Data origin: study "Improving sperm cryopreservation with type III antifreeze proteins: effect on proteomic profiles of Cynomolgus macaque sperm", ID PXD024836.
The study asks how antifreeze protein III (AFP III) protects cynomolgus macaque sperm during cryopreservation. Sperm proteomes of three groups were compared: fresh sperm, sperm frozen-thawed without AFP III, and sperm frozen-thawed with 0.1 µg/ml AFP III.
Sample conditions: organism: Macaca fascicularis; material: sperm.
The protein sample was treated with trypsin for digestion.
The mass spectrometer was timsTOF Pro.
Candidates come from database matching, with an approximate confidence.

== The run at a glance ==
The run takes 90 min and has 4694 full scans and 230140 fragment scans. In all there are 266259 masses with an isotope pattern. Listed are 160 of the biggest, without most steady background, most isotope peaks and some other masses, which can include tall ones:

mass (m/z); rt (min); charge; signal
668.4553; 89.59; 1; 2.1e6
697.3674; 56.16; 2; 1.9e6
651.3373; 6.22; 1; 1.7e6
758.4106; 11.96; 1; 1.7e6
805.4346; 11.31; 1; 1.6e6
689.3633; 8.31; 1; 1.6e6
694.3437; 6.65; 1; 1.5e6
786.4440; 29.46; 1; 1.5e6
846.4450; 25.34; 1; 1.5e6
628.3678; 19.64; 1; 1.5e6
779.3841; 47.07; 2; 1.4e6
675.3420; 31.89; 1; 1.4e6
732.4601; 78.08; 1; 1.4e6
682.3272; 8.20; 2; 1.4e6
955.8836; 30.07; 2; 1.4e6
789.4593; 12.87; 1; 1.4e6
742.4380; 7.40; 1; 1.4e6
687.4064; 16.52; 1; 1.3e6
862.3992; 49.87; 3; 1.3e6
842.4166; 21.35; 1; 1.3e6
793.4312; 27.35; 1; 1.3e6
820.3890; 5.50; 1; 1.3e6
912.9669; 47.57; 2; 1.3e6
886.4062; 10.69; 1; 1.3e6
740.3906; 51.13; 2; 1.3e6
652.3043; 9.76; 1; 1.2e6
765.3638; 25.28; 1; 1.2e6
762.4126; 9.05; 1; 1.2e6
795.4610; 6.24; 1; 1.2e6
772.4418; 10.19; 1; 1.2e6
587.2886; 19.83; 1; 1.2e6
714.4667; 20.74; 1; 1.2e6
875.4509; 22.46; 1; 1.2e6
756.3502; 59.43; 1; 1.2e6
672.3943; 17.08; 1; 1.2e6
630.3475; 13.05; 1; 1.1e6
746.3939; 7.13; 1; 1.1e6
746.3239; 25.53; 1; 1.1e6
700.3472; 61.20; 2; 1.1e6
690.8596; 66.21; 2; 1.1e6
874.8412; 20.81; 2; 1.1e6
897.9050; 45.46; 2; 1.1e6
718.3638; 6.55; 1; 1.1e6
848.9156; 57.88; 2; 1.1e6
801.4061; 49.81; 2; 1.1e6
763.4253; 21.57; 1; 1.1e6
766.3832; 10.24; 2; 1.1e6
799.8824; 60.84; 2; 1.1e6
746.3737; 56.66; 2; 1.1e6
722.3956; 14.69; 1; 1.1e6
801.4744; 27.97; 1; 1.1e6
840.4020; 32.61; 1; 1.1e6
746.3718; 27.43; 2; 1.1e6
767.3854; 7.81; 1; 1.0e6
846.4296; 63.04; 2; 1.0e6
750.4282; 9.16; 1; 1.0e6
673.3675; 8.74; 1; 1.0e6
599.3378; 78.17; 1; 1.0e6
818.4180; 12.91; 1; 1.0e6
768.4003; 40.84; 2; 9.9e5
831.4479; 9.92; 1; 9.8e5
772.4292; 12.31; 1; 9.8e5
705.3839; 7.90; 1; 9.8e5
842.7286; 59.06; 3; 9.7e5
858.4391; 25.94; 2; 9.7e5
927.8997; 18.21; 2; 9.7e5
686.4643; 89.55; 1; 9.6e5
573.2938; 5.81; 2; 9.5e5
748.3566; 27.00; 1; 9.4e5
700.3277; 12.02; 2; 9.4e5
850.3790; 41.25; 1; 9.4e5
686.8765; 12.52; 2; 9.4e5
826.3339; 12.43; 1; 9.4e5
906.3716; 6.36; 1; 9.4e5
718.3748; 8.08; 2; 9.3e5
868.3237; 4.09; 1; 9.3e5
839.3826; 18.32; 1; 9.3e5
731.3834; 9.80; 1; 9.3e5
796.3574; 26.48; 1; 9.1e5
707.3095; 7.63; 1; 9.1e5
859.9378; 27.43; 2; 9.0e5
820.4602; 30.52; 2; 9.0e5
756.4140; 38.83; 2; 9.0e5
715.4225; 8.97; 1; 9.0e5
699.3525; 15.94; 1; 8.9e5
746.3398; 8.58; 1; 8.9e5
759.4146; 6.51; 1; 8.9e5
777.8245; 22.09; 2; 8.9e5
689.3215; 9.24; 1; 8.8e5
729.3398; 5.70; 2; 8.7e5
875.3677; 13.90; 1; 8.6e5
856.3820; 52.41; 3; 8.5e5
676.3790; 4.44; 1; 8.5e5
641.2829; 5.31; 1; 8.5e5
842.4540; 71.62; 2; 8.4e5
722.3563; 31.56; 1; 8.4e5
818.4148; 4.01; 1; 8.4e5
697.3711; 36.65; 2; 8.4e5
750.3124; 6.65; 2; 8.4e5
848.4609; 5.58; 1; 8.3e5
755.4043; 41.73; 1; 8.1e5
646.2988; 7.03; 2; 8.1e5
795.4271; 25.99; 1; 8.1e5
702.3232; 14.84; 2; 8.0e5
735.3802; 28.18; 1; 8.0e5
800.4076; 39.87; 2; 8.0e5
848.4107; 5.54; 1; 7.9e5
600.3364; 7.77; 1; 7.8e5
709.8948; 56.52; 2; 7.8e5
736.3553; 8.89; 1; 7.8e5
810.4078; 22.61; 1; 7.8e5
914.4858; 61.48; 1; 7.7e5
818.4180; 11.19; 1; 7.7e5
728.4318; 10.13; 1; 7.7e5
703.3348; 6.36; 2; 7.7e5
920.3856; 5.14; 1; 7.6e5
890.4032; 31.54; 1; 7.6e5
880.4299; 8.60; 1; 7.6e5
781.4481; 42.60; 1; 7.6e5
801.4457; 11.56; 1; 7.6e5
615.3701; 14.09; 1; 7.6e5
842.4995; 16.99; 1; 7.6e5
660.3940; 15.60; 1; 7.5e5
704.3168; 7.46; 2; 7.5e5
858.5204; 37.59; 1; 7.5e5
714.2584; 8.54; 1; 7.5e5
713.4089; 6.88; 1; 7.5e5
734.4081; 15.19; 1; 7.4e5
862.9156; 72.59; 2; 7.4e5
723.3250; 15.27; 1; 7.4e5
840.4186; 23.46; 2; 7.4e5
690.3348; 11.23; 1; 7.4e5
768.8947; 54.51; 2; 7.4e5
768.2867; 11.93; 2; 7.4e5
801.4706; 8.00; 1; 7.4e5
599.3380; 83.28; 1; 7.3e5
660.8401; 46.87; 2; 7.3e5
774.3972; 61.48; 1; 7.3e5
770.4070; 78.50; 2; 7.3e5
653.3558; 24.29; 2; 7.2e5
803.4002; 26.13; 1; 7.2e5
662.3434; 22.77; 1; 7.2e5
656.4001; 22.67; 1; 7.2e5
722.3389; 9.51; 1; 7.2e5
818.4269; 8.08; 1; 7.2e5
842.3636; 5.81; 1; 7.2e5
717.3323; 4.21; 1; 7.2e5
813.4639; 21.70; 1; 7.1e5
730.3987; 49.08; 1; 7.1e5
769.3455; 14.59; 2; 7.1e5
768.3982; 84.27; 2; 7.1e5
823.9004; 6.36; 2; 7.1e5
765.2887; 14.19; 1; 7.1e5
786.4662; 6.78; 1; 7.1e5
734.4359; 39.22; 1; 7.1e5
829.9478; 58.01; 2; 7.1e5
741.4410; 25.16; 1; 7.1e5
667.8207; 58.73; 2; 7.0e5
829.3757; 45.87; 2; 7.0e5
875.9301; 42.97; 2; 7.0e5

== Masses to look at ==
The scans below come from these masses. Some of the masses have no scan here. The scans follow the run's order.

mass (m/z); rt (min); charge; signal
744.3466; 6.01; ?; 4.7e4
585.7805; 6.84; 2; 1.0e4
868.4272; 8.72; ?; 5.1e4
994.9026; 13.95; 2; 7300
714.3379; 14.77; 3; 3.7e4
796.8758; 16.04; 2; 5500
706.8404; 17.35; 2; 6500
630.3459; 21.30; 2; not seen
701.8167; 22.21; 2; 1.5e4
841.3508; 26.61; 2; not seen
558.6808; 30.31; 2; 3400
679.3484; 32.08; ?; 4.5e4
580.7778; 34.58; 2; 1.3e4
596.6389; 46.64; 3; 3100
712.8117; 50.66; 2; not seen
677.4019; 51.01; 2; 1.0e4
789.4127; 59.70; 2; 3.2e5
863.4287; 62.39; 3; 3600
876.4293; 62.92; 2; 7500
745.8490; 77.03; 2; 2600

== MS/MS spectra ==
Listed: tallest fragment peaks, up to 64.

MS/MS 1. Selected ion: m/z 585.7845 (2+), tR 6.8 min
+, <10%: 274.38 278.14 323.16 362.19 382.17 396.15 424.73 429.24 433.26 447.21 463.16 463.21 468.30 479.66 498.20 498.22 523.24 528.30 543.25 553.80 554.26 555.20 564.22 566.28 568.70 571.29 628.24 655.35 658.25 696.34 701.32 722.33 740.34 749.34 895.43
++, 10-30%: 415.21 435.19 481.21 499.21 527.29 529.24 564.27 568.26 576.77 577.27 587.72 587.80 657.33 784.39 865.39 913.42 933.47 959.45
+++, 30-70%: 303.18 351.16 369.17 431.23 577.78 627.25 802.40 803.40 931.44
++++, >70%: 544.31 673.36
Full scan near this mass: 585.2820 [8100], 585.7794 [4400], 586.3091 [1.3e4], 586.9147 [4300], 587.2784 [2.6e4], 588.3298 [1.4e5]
Ion assignments:
mz,ion
303.18,y3+
351.16,b3-H2O+
369.17,b3+
431.23,y4+
463.21,b8++
498.22,b4+
527.29,y5-NH3+
544.31,y5+
576.77,prec-H2O++
577.27,prec-NH3++
577.78,prec-NH3++ M+1
627.25,b5+
655.35,y6-H2O+
673.36,y6+
722.33,b6-H2O+
740.34,b6+
784.39,y7-H2O+
802.40,y7+
913.42,y8-H2O+
931.44,y8+
Peptide matches:
#1 (-17.03)-QKEEELQGAR (confident)

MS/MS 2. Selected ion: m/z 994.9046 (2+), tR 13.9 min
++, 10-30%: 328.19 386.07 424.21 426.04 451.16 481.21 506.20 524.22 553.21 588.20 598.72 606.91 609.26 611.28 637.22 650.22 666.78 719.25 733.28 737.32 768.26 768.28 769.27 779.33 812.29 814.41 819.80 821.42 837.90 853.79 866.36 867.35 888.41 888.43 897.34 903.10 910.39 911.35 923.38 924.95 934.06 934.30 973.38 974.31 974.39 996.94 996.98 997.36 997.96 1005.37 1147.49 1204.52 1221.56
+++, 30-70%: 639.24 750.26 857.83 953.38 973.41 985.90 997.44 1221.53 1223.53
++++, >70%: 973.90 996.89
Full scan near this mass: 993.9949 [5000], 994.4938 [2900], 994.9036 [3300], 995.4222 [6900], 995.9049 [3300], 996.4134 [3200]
Ion assignments:
mz,ion
611.28,y10++
639.24,b5+
666.78,y11-H2O++
737.32,y6+
768.28,b6+
857.83,y14-NH3++
866.36,y7+
953.38,y8+
985.90,prec-H2O++
1204.52,y10-NH3+
1221.53,y10+
Peptide matches:
#1 EQMYSEPK(+43.01)SEEETC(+57.02)AK (possible)

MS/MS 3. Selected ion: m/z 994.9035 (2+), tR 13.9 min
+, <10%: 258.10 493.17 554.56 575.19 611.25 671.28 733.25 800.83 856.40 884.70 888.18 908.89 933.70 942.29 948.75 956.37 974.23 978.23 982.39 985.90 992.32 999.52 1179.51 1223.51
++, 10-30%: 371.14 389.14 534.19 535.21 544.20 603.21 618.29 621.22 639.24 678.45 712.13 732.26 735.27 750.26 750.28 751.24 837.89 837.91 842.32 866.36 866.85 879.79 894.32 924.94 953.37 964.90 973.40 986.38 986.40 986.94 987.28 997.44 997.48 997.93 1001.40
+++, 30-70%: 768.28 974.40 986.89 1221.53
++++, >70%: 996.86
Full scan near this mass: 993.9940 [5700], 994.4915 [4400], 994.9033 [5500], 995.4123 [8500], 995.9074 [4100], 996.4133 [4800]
Ion assignments: none
Peptide matches: unassigned

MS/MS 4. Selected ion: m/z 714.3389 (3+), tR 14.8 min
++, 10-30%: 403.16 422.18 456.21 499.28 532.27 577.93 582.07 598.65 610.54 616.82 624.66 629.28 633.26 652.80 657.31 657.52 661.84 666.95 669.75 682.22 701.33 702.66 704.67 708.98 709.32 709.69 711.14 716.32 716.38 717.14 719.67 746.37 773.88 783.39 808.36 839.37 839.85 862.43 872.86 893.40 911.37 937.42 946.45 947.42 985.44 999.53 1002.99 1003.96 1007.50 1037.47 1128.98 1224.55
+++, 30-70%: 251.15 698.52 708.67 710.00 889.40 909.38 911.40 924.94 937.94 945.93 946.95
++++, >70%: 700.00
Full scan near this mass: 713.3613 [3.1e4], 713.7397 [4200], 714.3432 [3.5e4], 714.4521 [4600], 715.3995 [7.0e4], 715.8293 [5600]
Ion assignments: none
Peptide matches: no reliable match

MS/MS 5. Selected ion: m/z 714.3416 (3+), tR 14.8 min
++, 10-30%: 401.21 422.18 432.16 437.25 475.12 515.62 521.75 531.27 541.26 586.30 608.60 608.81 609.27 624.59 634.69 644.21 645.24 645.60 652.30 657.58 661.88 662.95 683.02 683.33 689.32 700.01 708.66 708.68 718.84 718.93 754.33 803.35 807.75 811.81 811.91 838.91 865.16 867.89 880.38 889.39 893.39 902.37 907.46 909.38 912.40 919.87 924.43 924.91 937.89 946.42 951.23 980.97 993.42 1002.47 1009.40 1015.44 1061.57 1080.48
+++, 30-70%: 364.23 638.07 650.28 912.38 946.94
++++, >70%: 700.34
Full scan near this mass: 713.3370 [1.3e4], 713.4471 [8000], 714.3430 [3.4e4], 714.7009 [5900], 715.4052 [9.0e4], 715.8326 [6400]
Ion assignments:
mz,ion
364.23,b3+
422.18,y3+
531.27,b9++
609.27,y9++
650.28,y5+
708.68,prec-NH3+++
880.38,y14-H2O++
889.39,y14++
907.46,b8-NH3+
909.38,y7+
1002.47,y16++
1080.48,y8+
Peptide matches:
#1 HLITTQTEHK(+43.01)C(+57.02)VLDSC(+57.02)R (possible)

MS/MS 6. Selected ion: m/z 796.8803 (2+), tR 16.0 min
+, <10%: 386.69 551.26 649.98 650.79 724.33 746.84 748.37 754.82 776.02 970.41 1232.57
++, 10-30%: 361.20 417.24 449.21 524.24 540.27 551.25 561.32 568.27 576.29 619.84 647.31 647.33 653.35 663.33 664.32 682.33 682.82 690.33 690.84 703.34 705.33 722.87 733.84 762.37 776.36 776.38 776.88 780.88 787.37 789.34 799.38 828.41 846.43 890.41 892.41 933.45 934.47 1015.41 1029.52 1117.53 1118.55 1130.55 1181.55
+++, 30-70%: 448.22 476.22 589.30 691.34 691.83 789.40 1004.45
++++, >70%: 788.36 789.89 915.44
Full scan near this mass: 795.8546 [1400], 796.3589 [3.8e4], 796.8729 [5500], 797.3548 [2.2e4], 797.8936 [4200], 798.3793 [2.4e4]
Ion assignments:
mz,ion
448.22,y3+
476.22,b4+
576.29,y4+
589.30,b5+
664.32,y11-NH3++
703.34,b6+
705.33,y5+
776.36,y6+
788.36,prec-NH3++
799.38,b7-H2O+
890.41,y7+
1004.45,y8+
1117.53,y9+
Peptide matches:
#1 (-17.03)-QHLNLNNAEQLC(+57.02)R (confident)

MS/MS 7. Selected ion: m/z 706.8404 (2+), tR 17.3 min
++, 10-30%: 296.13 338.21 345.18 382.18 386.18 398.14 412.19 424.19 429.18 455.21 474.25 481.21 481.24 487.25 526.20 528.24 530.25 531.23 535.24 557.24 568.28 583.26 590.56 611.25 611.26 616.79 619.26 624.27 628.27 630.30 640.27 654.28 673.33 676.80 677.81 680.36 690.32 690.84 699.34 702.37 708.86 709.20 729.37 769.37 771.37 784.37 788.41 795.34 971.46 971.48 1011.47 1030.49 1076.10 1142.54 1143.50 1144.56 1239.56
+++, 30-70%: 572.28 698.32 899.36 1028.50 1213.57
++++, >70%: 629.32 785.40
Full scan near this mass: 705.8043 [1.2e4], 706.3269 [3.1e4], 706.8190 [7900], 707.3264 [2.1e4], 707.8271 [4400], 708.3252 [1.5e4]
Ion assignments:
mz,ion
382.18,y3-NH3+
424.19,b5-H2O+
455.21,int. MVSH
481.24,y4-NH3+
611.26,b6-NH3+
628.27,b6+
629.32,y5+
698.32,prec-NH3++
784.37,b8+
785.40,y7+
971.48,y8+
1011.47,y9-NH3+
1028.50,y9+
1142.54,y10+
1213.57,y11+
Peptide matches:
#1 AQANGWGVMVSHR (confident)

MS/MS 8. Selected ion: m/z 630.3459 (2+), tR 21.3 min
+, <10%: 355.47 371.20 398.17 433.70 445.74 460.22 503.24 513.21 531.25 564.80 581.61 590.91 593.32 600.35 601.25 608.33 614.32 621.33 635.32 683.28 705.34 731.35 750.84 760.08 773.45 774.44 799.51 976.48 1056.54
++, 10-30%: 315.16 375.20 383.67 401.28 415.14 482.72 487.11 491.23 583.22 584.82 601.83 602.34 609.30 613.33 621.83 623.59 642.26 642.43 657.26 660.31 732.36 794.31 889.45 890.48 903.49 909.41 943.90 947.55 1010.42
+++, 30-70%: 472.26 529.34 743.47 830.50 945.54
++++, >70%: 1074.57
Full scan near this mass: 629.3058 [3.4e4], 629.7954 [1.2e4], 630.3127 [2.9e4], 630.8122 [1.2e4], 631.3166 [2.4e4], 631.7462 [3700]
Ion assignments:
mz,ion
315.16,b3+
401.28,y3+
529.34,y4+
593.32,y10-NH3++
621.83,prec-NH3++
642.43,y5+
731.35,b7+
743.47,y6+
830.50,y7+
1074.57,y9+
Peptide matches:
#1 GKEDSTLQLLR (confident)

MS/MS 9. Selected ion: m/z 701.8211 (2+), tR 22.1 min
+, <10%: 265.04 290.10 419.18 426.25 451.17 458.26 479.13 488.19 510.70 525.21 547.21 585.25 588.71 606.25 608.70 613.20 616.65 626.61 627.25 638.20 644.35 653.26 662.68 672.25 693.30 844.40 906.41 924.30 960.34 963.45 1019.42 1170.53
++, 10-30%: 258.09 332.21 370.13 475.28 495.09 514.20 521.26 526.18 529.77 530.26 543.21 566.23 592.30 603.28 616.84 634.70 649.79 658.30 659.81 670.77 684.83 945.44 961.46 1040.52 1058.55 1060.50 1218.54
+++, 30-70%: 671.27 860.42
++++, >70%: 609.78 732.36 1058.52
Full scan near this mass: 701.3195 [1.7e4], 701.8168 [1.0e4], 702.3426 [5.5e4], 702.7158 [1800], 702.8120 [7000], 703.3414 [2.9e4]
Ion assignments:
mz,ion
258.09,int. PC(+57.02)
458.26,y4-NH3+
475.28,y4+
514.20,int. QPC(+57.02)Q
529.77,y9++
530.26,y9++ M+1
609.78,y10++
649.79,y11-NH3++
653.26,b6-H2O+
658.30,y11++
671.27,b6+
693.30,prec-NH3++
732.36,y6+
860.42,y7+
961.46,y8+
1058.52,y9+
1218.54,y10+
Peptide matches:
#1 SPC(+57.02)PTQPC(+57.02)QLSK (confident)

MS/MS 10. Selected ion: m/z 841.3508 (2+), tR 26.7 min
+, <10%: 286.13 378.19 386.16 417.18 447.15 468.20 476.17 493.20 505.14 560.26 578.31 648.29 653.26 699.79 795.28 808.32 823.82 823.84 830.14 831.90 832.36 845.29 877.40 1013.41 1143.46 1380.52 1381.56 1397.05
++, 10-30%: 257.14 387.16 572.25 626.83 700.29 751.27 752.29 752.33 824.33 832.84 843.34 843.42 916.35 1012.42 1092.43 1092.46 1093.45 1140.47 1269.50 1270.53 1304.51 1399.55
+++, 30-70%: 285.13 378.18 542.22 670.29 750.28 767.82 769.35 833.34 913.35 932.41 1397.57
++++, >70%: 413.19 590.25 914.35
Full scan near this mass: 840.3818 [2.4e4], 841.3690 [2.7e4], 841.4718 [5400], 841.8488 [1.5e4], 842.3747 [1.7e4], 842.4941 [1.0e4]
Ion assignments:
mz,ion
257.14,a2+
285.13,b2+
378.18,y3+
413.19,b3+
493.20,y4+
542.22,b4+
572.25,y5-H2O+
590.25,y5+
653.26,b5-NH3+
670.29,b5+
750.28,y6+
752.33,b6-NH3+
767.82,y12++
769.35,b6+
832.36,prec-H2O++
832.84,prec-NH3++
833.34,prec-NH3++ M+1
913.35,y7+
914.35,y7+ M+1
932.41,b7+
1012.42,y8+
1092.46,b8+
1140.47,y9+
1269.50,y10+
1304.51,b10+
1380.52,y11-NH3+
1397.57,y11+
Peptide matches:
#1 FHQEQVYC(+57.02)PDC(+57.02)AK (confident)

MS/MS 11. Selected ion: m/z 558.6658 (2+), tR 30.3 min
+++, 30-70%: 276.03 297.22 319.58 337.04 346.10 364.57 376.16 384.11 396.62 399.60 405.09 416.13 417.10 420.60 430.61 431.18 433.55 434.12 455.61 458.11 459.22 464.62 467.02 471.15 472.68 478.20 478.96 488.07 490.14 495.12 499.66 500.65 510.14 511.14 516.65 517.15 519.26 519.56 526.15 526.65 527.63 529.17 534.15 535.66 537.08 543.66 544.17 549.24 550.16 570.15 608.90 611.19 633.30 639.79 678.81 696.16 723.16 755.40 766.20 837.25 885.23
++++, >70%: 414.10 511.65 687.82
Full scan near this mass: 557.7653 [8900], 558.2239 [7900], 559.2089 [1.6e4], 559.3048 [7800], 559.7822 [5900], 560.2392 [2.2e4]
Ion assignments: none
Peptide matches: unknown

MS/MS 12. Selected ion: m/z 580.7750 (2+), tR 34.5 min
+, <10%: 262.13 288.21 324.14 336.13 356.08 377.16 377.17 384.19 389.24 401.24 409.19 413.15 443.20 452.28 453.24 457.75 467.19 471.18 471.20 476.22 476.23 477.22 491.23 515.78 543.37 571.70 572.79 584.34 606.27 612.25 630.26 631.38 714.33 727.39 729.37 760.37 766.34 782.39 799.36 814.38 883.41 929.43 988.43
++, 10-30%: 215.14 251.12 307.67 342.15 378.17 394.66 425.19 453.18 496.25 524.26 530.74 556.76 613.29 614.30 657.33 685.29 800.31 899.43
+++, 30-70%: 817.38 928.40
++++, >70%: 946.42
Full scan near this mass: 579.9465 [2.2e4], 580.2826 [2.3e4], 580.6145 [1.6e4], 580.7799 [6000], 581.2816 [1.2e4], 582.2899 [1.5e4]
Ion assignments:
mz,ion
215.14,b2+
262.13,y2+
342.15,int. GFH
377.16,y3+
409.19,y7++
471.20,int. EGFH
476.23,y4+
613.29,y5+
760.37,y6+
799.36,y7-H2O+
817.38,y7+
899.43,b8+
928.40,y8-H2O+
946.42,y8+
Peptide matches:
#1 TIEGFHVDDK (confident)

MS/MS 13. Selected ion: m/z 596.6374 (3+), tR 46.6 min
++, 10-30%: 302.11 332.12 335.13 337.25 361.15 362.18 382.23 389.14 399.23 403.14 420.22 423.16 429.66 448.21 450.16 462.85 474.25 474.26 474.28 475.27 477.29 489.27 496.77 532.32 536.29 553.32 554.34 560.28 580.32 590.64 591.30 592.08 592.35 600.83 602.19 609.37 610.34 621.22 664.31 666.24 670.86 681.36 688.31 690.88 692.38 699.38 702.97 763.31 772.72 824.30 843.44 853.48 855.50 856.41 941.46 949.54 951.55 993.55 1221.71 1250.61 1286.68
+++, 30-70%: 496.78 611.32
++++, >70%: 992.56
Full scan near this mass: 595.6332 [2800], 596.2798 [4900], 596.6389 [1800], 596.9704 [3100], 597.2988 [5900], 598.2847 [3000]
Ion assignments:
mz,ion
332.12,b3-NH3+
335.13,int. GYN
389.14,b4-NH3+
474.26,y4+
496.78,y8++
553.32,y9++
590.64,prec-H2O+++
610.34,y10++
611.32,y5+
666.24,b6-NH3+
992.56,y8+
Peptide matches:
#1 SNFGYNIPLK(+43.01)HLADR (unlikely)

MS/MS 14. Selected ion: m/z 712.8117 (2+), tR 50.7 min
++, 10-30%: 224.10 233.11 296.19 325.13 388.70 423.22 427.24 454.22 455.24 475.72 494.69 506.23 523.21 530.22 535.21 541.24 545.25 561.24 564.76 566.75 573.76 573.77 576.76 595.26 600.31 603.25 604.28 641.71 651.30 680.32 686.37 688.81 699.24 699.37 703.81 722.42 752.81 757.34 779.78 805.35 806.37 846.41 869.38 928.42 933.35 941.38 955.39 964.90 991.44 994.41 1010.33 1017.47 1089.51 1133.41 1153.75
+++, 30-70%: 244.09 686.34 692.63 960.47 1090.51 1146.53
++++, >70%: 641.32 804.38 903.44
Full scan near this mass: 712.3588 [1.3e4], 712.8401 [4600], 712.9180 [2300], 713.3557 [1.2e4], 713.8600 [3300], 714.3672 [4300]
Ion assignments:
mz,ion
427.24,a4+
455.24,b4+
545.25,b9++
564.76,b10-H2O++
573.77,b10++
603.25,y6-H2O+
641.32,b5+
703.81,prec-H2O++
804.38,b6+
903.44,b7+
960.47,b8+
1089.51,b9+
1146.53,b10+
Peptide matches:
#1 AFVHWYVGEGME (confident)

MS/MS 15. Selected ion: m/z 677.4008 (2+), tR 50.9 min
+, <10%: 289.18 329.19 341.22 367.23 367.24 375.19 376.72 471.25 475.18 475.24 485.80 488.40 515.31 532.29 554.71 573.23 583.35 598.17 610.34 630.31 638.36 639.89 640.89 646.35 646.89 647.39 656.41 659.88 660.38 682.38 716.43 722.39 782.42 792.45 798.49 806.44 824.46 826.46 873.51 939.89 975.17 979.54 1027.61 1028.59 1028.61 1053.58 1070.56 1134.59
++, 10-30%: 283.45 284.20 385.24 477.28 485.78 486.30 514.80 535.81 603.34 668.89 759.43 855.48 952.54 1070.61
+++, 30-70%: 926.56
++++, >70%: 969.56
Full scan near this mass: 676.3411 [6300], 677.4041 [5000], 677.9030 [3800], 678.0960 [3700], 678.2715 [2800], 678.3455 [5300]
Ion assignments:
mz,ion
284.20,b3+
289.18,y3+
367.24,b4-H2O+
385.24,b4+
471.25,int. IK(+43.01)DA
475.24,y5+
535.81,y10++
583.35,y11-H2O++
639.89,y12-H2O++
646.35,y6+
668.89,prec-NH3++
759.43,y7+
855.48,y8-NH3+
952.54,y9-NH3+
969.56,y9+
1053.58,y10-NH3+
1070.61,y10+
Peptide matches:
#1 GLLTPIIK(+43.01)DAAAK (unlikely)
#2 GLITPIIK(+43.01)DAAAK (unlikely)

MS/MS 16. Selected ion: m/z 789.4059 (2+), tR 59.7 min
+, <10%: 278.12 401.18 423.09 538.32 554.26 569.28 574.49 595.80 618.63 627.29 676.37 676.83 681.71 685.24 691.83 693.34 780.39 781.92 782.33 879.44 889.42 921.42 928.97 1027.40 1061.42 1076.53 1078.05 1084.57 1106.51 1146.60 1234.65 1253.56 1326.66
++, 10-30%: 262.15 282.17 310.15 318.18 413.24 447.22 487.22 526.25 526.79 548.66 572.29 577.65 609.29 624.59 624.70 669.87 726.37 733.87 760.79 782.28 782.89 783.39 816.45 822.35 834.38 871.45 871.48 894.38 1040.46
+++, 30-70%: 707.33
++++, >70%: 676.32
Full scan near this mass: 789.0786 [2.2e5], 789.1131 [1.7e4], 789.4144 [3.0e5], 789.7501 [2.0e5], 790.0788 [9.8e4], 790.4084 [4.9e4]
Ion assignments:
mz,ion
676.32,y12++
707.33,y6+
780.39,prec-H2O++
822.35,y7+
871.48,b8+
1040.46,y9+
Peptide matches:
#1 LLPLTFADPADYNK (likely)

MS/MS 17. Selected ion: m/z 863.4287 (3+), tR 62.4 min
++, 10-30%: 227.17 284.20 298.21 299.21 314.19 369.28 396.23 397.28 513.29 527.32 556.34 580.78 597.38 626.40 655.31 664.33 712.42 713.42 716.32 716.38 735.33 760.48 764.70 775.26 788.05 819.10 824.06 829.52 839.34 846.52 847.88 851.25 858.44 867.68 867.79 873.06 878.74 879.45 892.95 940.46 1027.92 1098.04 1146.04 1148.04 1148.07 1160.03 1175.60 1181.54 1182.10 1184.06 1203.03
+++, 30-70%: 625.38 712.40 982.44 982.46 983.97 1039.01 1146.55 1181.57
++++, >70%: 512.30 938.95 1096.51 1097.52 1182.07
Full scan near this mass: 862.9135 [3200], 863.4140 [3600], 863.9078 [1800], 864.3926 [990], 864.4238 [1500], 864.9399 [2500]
Ion assignments:
mz,ion
227.17,b2+
284.20,int. IAV
298.21,b3+
369.28,a4+
397.28,b4+
512.30,b5+
625.38,b6+
712.42,b7+
788.05,y23+++
938.95,y18++
982.46,y19++
1039.01,y20++
1096.51,y21++
1146.04,y22++
1181.57,y23++
1182.07,y23++ M+1
Peptide matches:
#1 LIAVDISPVEGTGSSHFPAYVAAMR (probable)

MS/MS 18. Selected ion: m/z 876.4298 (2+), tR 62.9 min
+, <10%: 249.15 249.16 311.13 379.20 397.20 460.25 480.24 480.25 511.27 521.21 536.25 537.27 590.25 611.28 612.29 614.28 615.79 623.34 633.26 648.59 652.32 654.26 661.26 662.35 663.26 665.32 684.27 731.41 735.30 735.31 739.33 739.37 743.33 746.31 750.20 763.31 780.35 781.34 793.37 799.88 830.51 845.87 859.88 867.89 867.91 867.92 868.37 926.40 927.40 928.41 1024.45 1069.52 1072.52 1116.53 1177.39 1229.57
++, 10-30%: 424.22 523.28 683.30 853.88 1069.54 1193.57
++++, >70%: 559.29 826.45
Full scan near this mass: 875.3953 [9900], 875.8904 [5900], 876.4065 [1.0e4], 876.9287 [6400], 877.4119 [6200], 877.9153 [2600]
Ion assignments:
mz,ion
249.16,a2+
311.13,int. YF
397.20,int. EPGL
424.22,b3+
521.21,int. FVC(+57.02)N
523.28,b4+
559.29,y4+
665.32,b5-H2O+
780.35,b6-NH3+
826.45,y7+
867.92,prec-NH3++
926.40,b7+
1069.54,y9+
1193.57,b10+
1229.57,y10+
Peptide matches:
#1 LYFVC(+57.02)NEPGLPWTR (likely)

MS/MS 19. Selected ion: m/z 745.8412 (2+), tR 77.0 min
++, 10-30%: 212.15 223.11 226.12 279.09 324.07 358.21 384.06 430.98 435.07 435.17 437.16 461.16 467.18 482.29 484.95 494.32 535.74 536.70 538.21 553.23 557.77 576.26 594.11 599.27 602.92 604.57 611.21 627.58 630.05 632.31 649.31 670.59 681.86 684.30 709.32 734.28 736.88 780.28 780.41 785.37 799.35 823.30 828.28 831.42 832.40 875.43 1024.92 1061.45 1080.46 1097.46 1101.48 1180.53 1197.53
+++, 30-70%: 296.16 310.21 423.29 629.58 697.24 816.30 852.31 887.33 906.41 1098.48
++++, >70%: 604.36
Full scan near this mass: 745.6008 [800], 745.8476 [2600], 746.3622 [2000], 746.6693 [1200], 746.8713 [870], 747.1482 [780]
Ion assignments:
mz,ion
223.11,a2+
604.36,y5+
697.24,b6-H2O+
816.30,b7+
887.33,b8+
1097.46,b10+
Peptide matches:
#1 SYDSDFTAPLVLY (unlikely)

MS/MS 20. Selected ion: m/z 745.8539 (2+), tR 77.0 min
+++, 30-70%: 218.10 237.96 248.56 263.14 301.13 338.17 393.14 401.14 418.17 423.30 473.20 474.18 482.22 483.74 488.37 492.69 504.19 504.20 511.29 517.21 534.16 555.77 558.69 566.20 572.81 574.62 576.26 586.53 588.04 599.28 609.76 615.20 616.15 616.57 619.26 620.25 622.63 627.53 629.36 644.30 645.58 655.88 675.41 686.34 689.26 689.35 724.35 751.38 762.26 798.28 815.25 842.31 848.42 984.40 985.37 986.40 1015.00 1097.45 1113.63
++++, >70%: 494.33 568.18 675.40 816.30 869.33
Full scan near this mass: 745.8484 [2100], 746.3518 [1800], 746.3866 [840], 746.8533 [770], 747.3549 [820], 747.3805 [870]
Ion assignments:
mz,ion
568.18,b5+
675.41,y6+
816.30,b7+
869.33,b8-H2O+
984.40,b9+
Peptide matches:
#1 SYDSDFTAPLVLY (unlikely)

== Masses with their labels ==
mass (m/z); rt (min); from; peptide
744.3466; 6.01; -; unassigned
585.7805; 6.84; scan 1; (-17.03)-QKEEELQGAR
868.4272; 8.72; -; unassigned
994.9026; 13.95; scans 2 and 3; EQMYSEPK(+43.01)SEEETC(+57.02)AK (only a guess)
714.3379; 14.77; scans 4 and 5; HLITTQTEHK(+43.01)C(+57.02)VLDSC(+57.02)R (only a guess)
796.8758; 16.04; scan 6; (-17.03)-QHLNLNNAEQLC(+57.02)R
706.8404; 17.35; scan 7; AQANGWGVMVSHR
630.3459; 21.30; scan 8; GKEDSTLQLLR
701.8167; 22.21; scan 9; SPC(+57.02)PTQPC(+57.02)QLSK
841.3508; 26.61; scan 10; FHQEQVYC(+57.02)PDC(+57.02)AK
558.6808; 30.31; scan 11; unassigned
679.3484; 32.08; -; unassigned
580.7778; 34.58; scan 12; TIEGFHVDDK
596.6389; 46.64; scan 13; SNFGYNIPLK(+43.01)HLADR (only a guess)
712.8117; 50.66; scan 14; AFVHWYVGEGME
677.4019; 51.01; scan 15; GLLTPIIK(+43.01)DAAAK (only a guess)
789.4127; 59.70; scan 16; LLPLTFADPADYNK (uncertain)
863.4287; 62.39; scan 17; LIAVDISPVEGTGSSHFPAYVAAMR
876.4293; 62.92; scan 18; LYFVC(+57.02)NEPGLPWTR (uncertain)
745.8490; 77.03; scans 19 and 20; SYDSDFTAPLVLY (only a guess)